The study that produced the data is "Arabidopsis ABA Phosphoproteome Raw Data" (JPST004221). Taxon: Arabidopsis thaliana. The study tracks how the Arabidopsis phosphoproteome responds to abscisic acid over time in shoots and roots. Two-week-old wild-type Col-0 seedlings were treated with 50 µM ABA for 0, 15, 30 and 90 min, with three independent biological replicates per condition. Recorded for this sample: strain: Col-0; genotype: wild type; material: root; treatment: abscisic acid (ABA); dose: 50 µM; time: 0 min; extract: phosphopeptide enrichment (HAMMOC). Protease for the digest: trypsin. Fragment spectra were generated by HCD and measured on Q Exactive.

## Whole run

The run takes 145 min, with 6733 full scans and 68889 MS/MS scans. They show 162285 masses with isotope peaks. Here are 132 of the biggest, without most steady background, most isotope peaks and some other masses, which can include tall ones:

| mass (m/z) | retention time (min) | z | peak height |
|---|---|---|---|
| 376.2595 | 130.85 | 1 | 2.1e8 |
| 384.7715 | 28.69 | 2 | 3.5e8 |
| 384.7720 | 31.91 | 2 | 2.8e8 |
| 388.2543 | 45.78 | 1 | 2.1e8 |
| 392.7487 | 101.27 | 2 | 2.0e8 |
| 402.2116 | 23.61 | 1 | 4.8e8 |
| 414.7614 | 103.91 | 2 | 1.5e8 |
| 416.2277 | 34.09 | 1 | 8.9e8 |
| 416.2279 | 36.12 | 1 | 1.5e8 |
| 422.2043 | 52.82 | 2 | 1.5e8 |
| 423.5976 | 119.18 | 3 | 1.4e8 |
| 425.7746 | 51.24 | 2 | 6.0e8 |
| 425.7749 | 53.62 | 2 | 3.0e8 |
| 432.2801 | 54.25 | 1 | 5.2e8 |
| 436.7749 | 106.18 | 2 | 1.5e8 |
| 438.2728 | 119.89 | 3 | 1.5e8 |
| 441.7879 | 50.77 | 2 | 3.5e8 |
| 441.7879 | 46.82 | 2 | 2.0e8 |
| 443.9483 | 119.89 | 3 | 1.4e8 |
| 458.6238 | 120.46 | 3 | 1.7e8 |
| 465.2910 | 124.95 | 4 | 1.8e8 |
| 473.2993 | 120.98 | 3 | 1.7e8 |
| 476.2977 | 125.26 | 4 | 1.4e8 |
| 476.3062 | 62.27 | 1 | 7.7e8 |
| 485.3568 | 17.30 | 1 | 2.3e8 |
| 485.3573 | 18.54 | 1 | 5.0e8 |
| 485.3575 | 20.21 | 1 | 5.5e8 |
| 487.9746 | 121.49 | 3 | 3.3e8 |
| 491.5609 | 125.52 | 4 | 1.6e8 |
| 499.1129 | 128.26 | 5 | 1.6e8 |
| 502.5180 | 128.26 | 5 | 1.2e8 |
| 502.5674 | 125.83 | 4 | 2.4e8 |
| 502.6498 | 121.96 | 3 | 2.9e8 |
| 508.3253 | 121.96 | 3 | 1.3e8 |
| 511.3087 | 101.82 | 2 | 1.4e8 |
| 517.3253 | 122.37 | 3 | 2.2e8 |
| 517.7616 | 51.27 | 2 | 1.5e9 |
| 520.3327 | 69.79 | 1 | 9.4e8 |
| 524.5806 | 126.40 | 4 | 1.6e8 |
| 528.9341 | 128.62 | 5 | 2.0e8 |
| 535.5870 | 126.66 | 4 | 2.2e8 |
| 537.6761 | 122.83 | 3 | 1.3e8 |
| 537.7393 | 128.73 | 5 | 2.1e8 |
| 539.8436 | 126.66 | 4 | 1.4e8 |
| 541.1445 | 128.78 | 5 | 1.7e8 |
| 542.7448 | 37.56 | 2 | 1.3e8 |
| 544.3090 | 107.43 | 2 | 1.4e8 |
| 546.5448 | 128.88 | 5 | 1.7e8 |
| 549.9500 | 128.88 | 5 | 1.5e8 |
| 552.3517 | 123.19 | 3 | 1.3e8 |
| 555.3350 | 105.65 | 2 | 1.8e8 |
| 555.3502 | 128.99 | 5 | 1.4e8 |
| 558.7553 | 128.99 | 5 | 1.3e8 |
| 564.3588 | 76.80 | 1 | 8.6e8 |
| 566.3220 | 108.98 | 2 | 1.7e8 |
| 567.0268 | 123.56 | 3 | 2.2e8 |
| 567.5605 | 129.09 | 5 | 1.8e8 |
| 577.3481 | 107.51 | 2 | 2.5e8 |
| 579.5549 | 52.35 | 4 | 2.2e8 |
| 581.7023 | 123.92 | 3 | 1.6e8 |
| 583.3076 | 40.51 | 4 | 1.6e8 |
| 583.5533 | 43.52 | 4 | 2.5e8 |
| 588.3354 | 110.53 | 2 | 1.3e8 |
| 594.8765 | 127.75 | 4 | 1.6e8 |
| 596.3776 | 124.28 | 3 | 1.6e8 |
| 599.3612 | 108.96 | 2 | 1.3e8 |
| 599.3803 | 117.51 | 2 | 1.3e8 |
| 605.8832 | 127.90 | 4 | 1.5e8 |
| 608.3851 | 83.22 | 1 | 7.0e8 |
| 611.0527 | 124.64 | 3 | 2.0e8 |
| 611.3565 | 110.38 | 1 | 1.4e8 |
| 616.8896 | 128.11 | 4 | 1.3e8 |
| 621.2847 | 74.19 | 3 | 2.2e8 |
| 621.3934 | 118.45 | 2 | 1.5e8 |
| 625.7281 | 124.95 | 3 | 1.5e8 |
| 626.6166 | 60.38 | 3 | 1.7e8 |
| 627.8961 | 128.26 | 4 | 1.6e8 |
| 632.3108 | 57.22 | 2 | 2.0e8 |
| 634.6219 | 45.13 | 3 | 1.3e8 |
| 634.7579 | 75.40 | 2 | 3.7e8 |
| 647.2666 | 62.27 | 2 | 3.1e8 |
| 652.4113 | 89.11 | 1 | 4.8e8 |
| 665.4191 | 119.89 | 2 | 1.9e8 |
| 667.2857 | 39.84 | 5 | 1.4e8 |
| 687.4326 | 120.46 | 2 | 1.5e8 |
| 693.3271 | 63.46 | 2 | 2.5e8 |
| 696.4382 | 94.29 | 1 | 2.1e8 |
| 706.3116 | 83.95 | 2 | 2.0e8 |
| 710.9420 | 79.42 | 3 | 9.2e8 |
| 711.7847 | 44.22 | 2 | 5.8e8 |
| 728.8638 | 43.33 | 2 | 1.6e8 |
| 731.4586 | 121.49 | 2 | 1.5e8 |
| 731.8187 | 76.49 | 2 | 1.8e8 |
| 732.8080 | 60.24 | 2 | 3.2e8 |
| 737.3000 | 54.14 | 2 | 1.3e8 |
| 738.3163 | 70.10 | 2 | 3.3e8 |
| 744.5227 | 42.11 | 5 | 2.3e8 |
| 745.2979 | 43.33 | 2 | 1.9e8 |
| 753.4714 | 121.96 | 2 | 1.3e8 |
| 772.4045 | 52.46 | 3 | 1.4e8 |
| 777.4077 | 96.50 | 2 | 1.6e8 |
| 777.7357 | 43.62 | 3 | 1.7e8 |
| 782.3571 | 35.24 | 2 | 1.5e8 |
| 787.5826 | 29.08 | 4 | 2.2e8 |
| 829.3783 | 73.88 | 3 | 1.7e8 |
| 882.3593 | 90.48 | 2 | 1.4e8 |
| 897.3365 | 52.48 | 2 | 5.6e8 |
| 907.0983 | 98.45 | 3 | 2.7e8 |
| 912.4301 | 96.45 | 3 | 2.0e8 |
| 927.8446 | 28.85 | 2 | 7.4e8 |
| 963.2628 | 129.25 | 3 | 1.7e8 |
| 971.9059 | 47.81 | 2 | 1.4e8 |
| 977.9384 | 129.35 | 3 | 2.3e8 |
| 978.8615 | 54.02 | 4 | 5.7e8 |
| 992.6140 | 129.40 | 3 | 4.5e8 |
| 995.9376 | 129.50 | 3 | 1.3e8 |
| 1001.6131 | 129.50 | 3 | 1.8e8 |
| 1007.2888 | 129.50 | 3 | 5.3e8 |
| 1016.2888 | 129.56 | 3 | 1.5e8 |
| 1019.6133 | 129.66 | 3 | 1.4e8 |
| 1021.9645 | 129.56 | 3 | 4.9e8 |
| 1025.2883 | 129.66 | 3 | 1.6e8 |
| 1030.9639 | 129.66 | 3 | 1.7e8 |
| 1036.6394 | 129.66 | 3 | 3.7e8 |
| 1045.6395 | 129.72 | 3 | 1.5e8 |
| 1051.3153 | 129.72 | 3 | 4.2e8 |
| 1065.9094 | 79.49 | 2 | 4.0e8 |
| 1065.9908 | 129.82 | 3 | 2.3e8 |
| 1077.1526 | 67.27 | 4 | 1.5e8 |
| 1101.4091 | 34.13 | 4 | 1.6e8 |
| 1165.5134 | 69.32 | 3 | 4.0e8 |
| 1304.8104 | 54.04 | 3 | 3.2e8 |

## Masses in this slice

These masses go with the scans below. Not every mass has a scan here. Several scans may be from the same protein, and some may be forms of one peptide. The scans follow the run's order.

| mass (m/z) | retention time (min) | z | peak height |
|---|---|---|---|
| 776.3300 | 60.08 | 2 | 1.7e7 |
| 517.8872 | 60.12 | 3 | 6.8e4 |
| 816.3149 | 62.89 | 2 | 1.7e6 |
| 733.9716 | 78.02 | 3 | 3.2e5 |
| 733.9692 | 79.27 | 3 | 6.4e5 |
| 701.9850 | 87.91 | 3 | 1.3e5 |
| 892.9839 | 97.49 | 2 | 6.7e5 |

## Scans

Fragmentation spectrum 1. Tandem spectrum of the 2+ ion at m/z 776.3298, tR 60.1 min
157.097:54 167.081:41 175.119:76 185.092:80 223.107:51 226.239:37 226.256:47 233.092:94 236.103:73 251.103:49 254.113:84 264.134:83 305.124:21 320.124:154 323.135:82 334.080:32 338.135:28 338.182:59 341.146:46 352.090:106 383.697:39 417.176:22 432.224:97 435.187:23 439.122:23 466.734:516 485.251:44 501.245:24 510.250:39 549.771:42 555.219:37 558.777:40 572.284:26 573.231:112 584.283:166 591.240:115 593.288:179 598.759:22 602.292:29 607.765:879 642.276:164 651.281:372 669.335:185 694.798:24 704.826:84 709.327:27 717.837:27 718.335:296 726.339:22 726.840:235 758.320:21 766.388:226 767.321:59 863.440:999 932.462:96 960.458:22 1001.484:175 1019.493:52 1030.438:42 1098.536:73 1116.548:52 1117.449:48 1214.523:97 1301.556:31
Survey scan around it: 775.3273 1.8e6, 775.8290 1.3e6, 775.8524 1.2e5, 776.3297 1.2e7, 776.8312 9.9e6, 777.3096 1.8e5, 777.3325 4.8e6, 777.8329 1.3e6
Peak labels: 175.119 = y1; 338.182 = y2; 485.251 = y3; 572.284 = y4; 669.335 = y5; 766.388 = y6; 383.697 = y6(2+); 863.440 = y7; 432.224 = y7(2+); 1030.438 = y8; 1214.523 = y10; 607.765 = y10(2+); 1301.556 = y11; 651.281 = y11(2+); 694.798 = y12(2+); 251.103 = b2; 338.135 = b3; 435.187 = b4; 932.462 = y8-H3PO4; 466.734 = y8-H3PO4(2+); 1019.493 = y9-H3PO4; 510.250 = y9-H3PO4(2+); 1116.548 = y10-H3PO4; 558.777 = y10-H3PO4(2+); 598.759 = y10-H2O(2+); 602.292 = y11-H3PO4(2+); 642.276 = y11-H2O(2+); 233.092 = b2-H2O; 320.124 = b3-H2O; 417.176 = b4-H2O; 591.240 = b6-H3PO4; 223.107 = a2; 767.321 = precursor-H2O(2+); 157.097 = int SP-CO; 167.081 = int SP-H2O; 185.092 = int SP; 334.080 = int PSS[Phospho]-H2O; 352.090 = int PSS[Phospho]; 439.122 = int SPSS[Phospho]
Putative peptide: YSSPSS[Phospho]PPPSFYR (prob. 99%)
From: Uncharacterized protein (AXX17_At3g41190, A0A178VHX8)

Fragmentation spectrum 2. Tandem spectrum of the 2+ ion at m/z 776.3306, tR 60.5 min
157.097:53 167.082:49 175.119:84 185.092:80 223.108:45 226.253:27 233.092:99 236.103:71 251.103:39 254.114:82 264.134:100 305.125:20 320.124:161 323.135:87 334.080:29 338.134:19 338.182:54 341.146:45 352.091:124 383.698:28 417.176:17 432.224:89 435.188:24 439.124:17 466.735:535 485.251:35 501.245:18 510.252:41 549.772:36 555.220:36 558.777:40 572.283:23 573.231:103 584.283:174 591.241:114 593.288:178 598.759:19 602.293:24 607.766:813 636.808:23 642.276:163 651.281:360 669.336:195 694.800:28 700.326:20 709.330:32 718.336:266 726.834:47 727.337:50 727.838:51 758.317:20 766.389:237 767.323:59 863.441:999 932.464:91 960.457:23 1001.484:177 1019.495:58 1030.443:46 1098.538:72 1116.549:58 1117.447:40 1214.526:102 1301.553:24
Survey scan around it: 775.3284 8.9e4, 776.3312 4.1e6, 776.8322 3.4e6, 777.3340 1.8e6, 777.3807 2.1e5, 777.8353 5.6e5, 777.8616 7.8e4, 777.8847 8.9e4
The same precursor as scan 1 and at about the same time. The peaks in common include scan 1's y7, y7(2+), y8, y10, y10(2+), y11, y11(2+) and y12(2+).
Peak labels: 175.119 = y1; 338.182 = y2; 485.251 = y3; 572.283 = y4; 669.336 = y5; 766.389 = y6; 383.698 = y6(2+); 863.441 = y7; 432.224 = y7(2+); 1030.443 = y8; 1214.526 = y10; 607.766 = y10(2+); 1301.553 = y11; 651.281 = y11(2+); 694.800 = y12(2+); 251.103 = b2; 338.134 = b3; 435.188 = b4; 932.464 = y8-H3PO4; 466.735 = y8-H3PO4(2+); 1019.495 = y9-H3PO4; 510.252 = y9-H3PO4(2+); 1116.549 = y10-H3PO4; 558.777 = y10-H3PO4(2+); 598.759 = y10-H2O(2+); 602.293 = y11-H3PO4(2+); 642.276 = y11-H2O(2+); 233.092 = b2-H2O; 320.124 = b3-H2O; 417.176 = b4-H2O; 591.241 = b6-H3PO4; 223.108 = a2; 727.337 = precursor-H3PO4(2+); 767.323 = precursor-H2O(2+); 157.097 = int SP-CO; 167.082 = int SP-H2O; 185.092 = int SP; 334.080 = int PSS[Phospho]-H2O; 352.091 = int PSS[Phospho]; 439.124 = int SPSS[Phospho]; 727.838 = precursor-H3PO4(2+) isotope
Putative peptide: YSSPSS[Phospho]PPPSFYR (prob. 99%)
From: Uncharacterized protein (AXX17_At3g41190, A0A178VHX8)

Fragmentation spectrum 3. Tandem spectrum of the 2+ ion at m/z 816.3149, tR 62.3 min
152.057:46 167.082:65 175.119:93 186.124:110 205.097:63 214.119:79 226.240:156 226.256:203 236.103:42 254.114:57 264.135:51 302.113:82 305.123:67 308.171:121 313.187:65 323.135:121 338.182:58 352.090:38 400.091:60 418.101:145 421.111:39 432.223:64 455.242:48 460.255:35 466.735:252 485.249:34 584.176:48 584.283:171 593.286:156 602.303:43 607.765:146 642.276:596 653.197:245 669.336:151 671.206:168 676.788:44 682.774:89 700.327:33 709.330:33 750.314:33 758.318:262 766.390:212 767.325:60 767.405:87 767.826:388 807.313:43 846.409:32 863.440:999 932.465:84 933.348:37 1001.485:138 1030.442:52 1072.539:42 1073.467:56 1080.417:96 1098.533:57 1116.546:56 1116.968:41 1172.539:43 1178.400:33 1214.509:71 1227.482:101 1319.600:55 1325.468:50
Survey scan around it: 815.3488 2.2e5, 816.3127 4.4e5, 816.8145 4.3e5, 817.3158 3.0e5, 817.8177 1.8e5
Against scan 2, the neutral mass is about 79.97 Da heavier. Shared peaks include that scan's y2, y3, y5, y6, y7, y7(2+), y8 and y10(2+). Moved by the same mass: that scan's b3 to 418.101.
Peak labels: 175.119 = y1; 338.182 = y2; 485.249 = y3; 669.336 = y5; 766.390 = y6; 863.440 = y7; 432.223 = y7(2+); 1030.442 = y8; 607.765 = y10(2+); 418.101 = b3; 846.409 = y7-NH3; 932.465 = y8-H3PO4; 466.735 = y8-H3PO4(2+); 1116.546 = y10-H3PO4; 642.276 = y11-H3PO4(2+); 400.091 = b3-H2O; 584.176 = b5-H2O; 671.206 = b6-H3PO4; 767.325 = precursor-H3PO4(2+); 807.313 = precursor-H2O(2+); 352.090 = int SS[Phospho]P
Putative peptide: YSS[Phospho]PSS[Phospho]PPPSFYR (prob. 75%); else Y[Phospho]SSPSS[Phospho]PPPSFYR (prob. 20%)
The peaks do not settle the modification site.
From: Uncharacterized protein (AXX17_At3g41190, A0A178VHX8)

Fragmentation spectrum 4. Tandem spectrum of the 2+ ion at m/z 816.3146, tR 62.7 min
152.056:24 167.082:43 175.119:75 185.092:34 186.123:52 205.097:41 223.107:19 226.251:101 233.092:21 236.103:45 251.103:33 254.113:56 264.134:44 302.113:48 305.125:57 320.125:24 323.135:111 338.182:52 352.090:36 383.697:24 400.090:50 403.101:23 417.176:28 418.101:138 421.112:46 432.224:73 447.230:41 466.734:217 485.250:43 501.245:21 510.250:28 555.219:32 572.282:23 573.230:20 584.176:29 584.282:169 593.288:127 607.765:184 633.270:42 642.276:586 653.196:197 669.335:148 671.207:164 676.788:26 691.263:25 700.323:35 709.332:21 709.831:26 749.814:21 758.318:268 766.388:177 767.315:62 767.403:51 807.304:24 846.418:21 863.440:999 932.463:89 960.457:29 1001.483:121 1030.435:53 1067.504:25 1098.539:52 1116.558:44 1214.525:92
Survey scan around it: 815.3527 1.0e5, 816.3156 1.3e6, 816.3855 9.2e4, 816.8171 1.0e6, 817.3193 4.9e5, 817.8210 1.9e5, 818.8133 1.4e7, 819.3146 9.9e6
Compared with scan 2, the neutral mass is about 79.97 Da heavier. Recurring here: scan 2's y5, y6, y6(2+), y7, y7(2+), y8, y10 and y10(2+). Moved by the same mass, divided by the ion's charge: scan 2's b3 to 418.101, y11(2+) to 691.263.
Peak labels: 175.119 = y1; 338.182 = y2; 485.250 = y3; 572.282 = y4; 669.335 = y5; 766.388 = y6; 383.697 = y6(2+); 863.440 = y7; 432.224 = y7(2+); 1030.435 = y8; 1214.525 = y10; 607.765 = y10(2+); 691.263 = y11(2+); 251.103 = b2; 418.101 = b3; 846.418 = y7-NH3; 932.463 = y8-H3PO4; 466.734 = y8-H3PO4(2+); 510.250 = y9-H3PO4(2+); 642.276 = y11-H3PO4(2+); 233.092 = b2-H2O; 320.125 = b3-H3PO4; 400.090 = b3-H2O; 417.176 = b4-H3PO4; 584.176 = b5-H2O; 671.207 = b6-H3PO4; 223.107 = a2; 807.304 = precursor-H2O(2+); 167.082 = int PS-H2O; 185.092 = int PS; 352.090 = int SS[Phospho]P
Putative peptide: YSS[Phospho]PSS[Phospho]PPPSFYR (prob. 99%)
From: Uncharacterized protein (AXX17_At3g41190, A0A178VHX8)

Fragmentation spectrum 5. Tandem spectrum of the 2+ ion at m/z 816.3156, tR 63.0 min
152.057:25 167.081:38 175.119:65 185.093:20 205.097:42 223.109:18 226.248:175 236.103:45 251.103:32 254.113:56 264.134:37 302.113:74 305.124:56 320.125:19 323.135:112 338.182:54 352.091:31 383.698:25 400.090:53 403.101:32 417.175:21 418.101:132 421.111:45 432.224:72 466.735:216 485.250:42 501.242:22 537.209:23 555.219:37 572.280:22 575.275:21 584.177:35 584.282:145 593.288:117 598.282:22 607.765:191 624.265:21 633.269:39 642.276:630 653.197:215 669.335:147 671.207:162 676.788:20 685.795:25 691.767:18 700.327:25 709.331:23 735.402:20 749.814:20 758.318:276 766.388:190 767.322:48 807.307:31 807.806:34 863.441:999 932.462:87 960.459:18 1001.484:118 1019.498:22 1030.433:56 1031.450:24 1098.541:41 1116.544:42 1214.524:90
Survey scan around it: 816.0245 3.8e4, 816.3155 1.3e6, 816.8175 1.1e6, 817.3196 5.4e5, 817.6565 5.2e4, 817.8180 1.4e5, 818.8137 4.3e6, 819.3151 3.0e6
Same precursor as scan 4 and at about the same time. The peaks in common include scan 4's y5, y6, y6(2+), y7, y7(2+), y8, y10 and y10(2+).
Peak labels: 175.119 = y1; 338.182 = y2; 485.250 = y3; 572.280 = y4; 669.335 = y5; 766.388 = y6; 383.698 = y6(2+); 863.441 = y7; 432.224 = y7(2+); 1030.433 = y8; 1214.524 = y10; 607.765 = y10(2+); 251.103 = b2; 418.101 = b3; 932.462 = y8-H3PO4; 466.735 = y8-H3PO4(2+); 1019.498 = y9-H3PO4; 1116.544 = y10-H3PO4; 642.276 = y11-H3PO4(2+); 685.795 = y12-H3PO4(2+); 320.125 = b3-H3PO4; 400.090 = b3-H2O; 417.175 = b4-H3PO4; 584.177 = b5-H2O; 671.207 = b6-H3PO4; 223.109 = a2; 767.322 = precursor-H3PO4(2+); 807.307 = precursor-H2O(2+); 807.806 = precursor-NH3(2+); 167.081 = int PS-H2O; 185.093 = int PS; 352.091 = int SS[Phospho]P
Putative peptide: YSS[Phospho]PSS[Phospho]PPPSFYR (prob. 99%)
From: Uncharacterized protein (AXX17_At3g41190, A0A178VHX8)

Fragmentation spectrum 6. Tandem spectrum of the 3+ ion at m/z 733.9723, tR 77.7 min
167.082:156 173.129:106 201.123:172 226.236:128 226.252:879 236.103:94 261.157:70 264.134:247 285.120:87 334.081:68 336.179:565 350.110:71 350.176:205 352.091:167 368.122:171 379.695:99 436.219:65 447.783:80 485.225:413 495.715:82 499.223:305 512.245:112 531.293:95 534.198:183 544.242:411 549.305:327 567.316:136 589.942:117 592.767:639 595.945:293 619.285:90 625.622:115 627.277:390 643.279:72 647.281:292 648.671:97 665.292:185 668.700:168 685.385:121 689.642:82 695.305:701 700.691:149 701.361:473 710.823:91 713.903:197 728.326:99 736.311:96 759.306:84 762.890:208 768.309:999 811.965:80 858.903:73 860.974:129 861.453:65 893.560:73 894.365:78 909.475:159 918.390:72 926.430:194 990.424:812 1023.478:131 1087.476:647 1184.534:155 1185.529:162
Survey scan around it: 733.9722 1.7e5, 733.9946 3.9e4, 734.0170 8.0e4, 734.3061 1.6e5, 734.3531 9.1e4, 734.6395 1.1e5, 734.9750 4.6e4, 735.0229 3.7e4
Peak labels: 643.279 = y5; 990.424 = y8; 495.715 = y8(2+); 1087.476 = y9; 544.242 = y9(2+); 1184.534 = y10; 592.767 = y10(2+); 768.309 = y13(2+); 201.123 = b2; 368.122 = b3; 665.292 = b6; 926.430 = y8-CH4SO; 1023.478 = y9-CH4SO; 512.245 = y9-CH4SO(2+); 627.277 = y11-H3PO4(2+); 736.311 = y13-CH4SO(2+); 759.306 = y13-H2O(2+); 350.110 = b3-H2O; 534.198 = b5-H2O; 567.316 = b6-H3PO4; 647.281 = b6-H2O; 918.390 = b9-H3PO4; 173.129 = a2; 334.081 = int SS[Phospho]P-H2O; 352.091 = int SS[Phospho]P; 1185.529 = y10 isotope
Putative peptide: LSS[Phospho]PSLPSS[Phospho]PPPSYYM[Oxidation]GEK (prob. 85%)
From: Uncharacterized protein (AXX17_At3g41190, A0A178VHX8)

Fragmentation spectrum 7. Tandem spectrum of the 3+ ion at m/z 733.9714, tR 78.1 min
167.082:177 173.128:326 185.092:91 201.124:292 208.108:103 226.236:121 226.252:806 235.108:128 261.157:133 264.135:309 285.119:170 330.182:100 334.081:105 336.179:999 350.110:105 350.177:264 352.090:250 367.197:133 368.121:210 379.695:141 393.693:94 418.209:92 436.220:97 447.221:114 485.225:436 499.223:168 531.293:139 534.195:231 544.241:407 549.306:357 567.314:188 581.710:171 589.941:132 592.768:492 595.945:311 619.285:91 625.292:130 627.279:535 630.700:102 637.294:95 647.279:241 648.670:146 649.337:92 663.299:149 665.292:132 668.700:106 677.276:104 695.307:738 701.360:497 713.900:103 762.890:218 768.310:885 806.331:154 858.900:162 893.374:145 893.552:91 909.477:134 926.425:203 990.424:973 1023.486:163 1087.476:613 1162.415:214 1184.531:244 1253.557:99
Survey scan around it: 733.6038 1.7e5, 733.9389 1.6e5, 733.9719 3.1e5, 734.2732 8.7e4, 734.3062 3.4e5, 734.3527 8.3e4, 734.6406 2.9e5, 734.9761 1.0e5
Same precursor as scan 6 and at about the same time. Shared peaks include that scan's b3, b6, y8, y9, y9(2+), y10, y10(2+) and y13(2+).
Peak labels: 806.331 = y6; 893.374 = y7; 990.424 = y8; 1087.476 = y9; 544.241 = y9(2+); 1184.531 = y10; 592.768 = y10(2+); 768.310 = y13(2+); 201.124 = b2; 368.121 = b3; 665.292 = b6; 926.425 = y8-CH4SO; 1253.557 = y11-H3PO4; 627.279 = y11-H3PO4(2+); 350.110 = b3-H2O; 367.197 = b4-H3PO4; 534.195 = b5-H2O; 567.314 = b6-H3PO4; 647.279 = b6-H2O; 173.128 = a2; 637.294 = a6; 167.082 = int PS-H2O; 185.092 = int PS; 334.081 = int SS[Phospho]P-H2O; 352.090 = int SS[Phospho]P
Putative peptide: LSS[Phospho]PSLPSS[Phospho]PPPSYYM[Oxidation]GEK (prob. 95%)
From: Uncharacterized protein (AXX17_At3g41190, A0A178VHX8)

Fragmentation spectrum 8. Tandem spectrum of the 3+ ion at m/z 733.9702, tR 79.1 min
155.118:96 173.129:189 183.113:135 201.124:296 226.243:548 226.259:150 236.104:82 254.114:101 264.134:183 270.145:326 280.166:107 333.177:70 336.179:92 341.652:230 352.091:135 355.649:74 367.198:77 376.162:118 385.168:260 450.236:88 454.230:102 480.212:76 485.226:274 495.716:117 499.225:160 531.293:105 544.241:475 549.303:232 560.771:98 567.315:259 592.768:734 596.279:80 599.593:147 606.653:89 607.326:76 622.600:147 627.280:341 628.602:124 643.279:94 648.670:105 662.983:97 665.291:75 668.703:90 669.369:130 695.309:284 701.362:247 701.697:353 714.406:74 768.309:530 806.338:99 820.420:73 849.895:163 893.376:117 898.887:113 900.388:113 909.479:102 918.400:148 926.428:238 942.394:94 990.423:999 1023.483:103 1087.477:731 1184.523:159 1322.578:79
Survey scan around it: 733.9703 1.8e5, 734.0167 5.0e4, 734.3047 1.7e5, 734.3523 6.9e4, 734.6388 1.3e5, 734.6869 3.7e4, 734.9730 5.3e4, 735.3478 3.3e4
The same precursor as scan 7. Recurring here: that scan's y6, y7, y8, y9, y9(2+), y10, y10(2+) and y13(2+).
Peak labels: 333.177 = y3; 480.212 = y4; 643.279 = y5; 806.338 = y6; 893.376 = y7; 990.423 = y8; 495.716 = y8(2+); 1087.477 = y9; 544.241 = y9(2+); 1184.523 = y10; 592.768 = y10(2+); 768.309 = y13(2+); 201.124 = b2; 665.291 = b6; 926.428 = y8-CH4SO; 1023.483 = y9-CH4SO; 560.771 = y10-CH4SO(2+); 627.280 = y11-H3PO4(2+); 183.113 = b2-H2O; 270.145 = b3-H3PO4; 367.198 = b4-H3PO4; 454.230 = b5-H3PO4; 567.315 = b6-H3PO4; 918.400 = b9-H3PO4; 173.129 = a2; 352.091 = int SS[Phospho]P
Putative peptide: LSS[Phospho]PSLPSS[Phospho]PPPSYYM[Oxidation]GEK (prob. 85%); else LSSPS[Phospho]LPSS[Phospho]PPPSYYM[Oxidation]GEK (prob. 5%)
The peaks do not settle the modification site.
From: Uncharacterized protein (AXX17_At3g41190, A0A178VHX8)

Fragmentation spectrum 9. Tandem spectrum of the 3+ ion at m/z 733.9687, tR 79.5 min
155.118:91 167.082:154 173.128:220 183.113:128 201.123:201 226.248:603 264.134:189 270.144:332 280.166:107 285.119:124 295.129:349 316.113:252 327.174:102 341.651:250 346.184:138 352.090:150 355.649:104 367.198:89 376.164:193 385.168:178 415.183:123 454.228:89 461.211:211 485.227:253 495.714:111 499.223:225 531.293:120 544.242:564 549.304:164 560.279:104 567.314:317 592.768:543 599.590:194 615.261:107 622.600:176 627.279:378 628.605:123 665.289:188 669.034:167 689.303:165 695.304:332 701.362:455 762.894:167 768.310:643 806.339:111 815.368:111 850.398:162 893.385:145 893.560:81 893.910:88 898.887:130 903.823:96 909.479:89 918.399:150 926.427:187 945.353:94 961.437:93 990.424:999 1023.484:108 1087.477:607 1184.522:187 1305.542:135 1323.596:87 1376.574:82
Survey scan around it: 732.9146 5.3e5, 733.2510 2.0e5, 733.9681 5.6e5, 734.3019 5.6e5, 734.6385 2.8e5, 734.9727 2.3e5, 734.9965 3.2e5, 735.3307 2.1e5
Same precursor as scan 8 and at about the same time. Shared peaks include scan 8's y6, y8, y8(2+), y9, y9(2+), y10, y10(2+) and y13(2+).
Peak labels: 806.339 = y6; 990.424 = y8; 495.714 = y8(2+); 1087.477 = y9; 544.242 = y9(2+); 1184.522 = y10; 592.768 = y10(2+); 768.310 = y13(2+); 201.123 = b2; 665.289 = b6; 926.427 = y8-CH4SO; 1023.484 = y9-CH4SO; 627.279 = y11-H3PO4(2+); 183.113 = b2-H2O; 270.144 = b3-H3PO4; 367.198 = b4-H3PO4; 454.228 = b5-H3PO4; 567.314 = b6-H3PO4; 918.399 = b9-H3PO4; 173.128 = a2; 352.090 = int SS[Phospho]P
Putative peptide: LSS[Phospho]PSLPSS[Phospho]PPPSYYM[Oxidation]GEK (prob. 80%); else LSSPS[Phospho]LPSS[Phospho]PPPSYYM[Oxidation]GEK (prob. 5%); else LSS[Phospho]PSLPS[Phospho]SPPPSYYM[Oxidation]GEK (prob. 5%); else LS[Phospho]SPSLPSS[Phospho]PPPSYYM[Oxidation]GEK (prob. 5%)
The peaks do not settle the modification site.
From: Uncharacterized protein (AXX17_At3g41190, A0A178VHX8)

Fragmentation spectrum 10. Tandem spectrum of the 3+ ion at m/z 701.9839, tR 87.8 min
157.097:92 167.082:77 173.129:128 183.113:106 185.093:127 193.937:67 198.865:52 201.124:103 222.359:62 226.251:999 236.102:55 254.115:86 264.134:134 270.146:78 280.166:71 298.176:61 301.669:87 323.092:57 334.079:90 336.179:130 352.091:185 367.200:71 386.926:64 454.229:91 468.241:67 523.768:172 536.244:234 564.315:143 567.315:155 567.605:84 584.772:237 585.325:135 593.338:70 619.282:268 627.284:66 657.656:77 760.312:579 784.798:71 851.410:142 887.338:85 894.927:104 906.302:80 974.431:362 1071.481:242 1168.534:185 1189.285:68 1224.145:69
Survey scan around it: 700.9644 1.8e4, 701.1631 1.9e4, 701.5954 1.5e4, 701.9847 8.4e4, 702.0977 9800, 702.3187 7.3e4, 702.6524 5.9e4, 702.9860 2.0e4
Peak labels: 627.284 = y5; 974.431 = y8; 1071.481 = y9; 536.244 = y9(2+); 1168.534 = y10; 584.772 = y10(2+); 760.312 = y13(2+); 201.124 = b2; 585.325 = b6; 619.282 = y11-H3PO4(2+); 183.113 = b2-H2O; 270.146 = b3-H2O; 367.200 = b4-H2O; 454.229 = b5-H2O; 567.315 = b6-H2O; 173.129 = a2; 157.097 = int SP-CO; 167.082 = int SP-H2O; 185.093 = int SP; 280.166 = int PSL-H2O; 298.176 = int PSL; 334.079 = int PSS[Phospho]-H2O; 352.091 = int PSS[Phospho]
Putative peptide: LSSPSLPSS[Phospho]PPPSYYMGEK (prob. 90%)
From: Uncharacterized protein (AXX17_At3g41190, A0A178VHX8)

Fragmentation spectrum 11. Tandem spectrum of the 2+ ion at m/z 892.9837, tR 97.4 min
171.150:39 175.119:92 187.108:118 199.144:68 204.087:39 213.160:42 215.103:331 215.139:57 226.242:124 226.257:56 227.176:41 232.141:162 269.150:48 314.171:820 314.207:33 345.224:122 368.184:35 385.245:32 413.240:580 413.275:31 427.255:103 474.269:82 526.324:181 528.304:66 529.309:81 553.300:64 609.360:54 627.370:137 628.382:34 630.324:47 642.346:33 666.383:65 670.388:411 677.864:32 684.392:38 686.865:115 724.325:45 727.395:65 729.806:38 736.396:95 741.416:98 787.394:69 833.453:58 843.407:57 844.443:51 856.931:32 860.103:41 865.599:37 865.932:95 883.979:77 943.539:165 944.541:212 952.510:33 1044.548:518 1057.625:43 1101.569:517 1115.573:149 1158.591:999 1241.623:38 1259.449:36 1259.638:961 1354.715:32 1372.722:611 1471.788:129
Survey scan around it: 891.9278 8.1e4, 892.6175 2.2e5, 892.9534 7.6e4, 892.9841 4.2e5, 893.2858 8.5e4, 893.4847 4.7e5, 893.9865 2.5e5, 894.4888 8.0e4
Peak labels: 175.119 = y1; 232.141 = y2; 345.224 = y3; 474.269 = y4; 670.388 = y6; 833.453 = y7; 1044.548 = y9; 1101.569 = y10; 1158.591 = y11; 1259.638 = y12; 630.324 = y12(2+); 1372.722 = y13; 686.865 = y13(2+); 1471.788 = y14; 736.396 = y14(2+); 215.103 = b2; 314.171 = b3; 413.240 = b4; 526.324 = b5; 627.370 = b6; 684.392 = b7; 741.416 = b8; 952.510 = b10; 1115.573 = b11; 1241.623 = y12-H2O; 1354.715 = y13-H2O; 677.864 = y13-H2O(2+); 727.395 = y14-H2O(2+); 609.360 = b6-H2O; 666.383 = b7-H2O; 187.108 = a2; 385.245 = a4; 883.979 = precursor-H2O(2+); 171.150 = int VV-CO; 199.144 = int VV; 213.160 = int VL; 215.139 = int LT; 314.207 = int VLT; 413.275 = int VVLT
Putative peptide: DVVVLTGGPNYPVELGR (prob. 99%)
From: Peroxidase 16 (PER16, Q96518)

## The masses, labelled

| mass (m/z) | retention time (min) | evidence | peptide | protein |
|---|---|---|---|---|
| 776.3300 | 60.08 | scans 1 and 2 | YSSPSS[Phospho]PPPSFYR | Uncharacterized protein (A0A178VHX8) |
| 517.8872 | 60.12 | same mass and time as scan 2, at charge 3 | YSSPSS[Phospho]PPPSFYR | Uncharacterized protein (A0A178VHX8) |
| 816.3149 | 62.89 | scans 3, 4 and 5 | YSS[Phospho]PSS[Phospho]PPPSFYR | Uncharacterized protein (A0A178VHX8) |
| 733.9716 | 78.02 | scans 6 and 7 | LSS[Phospho]PSLPSS[Phospho]PPPSYYM[Oxidation]GEK | Uncharacterized protein (A0A178VHX8) |
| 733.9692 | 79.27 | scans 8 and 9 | LSS[Phospho]PSLPSS[Phospho]PPPSYYM[Oxidation]GEK (site uncertain) | Uncharacterized protein (A0A178VHX8) |
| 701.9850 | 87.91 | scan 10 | LSSPSLPSS[Phospho]PPPSYYMGEK | Uncharacterized protein (A0A178VHX8) |
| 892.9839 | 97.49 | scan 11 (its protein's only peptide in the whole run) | DVVVLTGGPNYPVELGR | PER16 (rests on one peptide) |

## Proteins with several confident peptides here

- Scans 1, 2, 3, 4, 5, 6, 7, 8, 9 and 10: 2 peptides of Uncharacterized protein (AXX17_At3g41190, A0A178VHX8). These scans cover residues 27-45 and 49-61 of its 474 residues.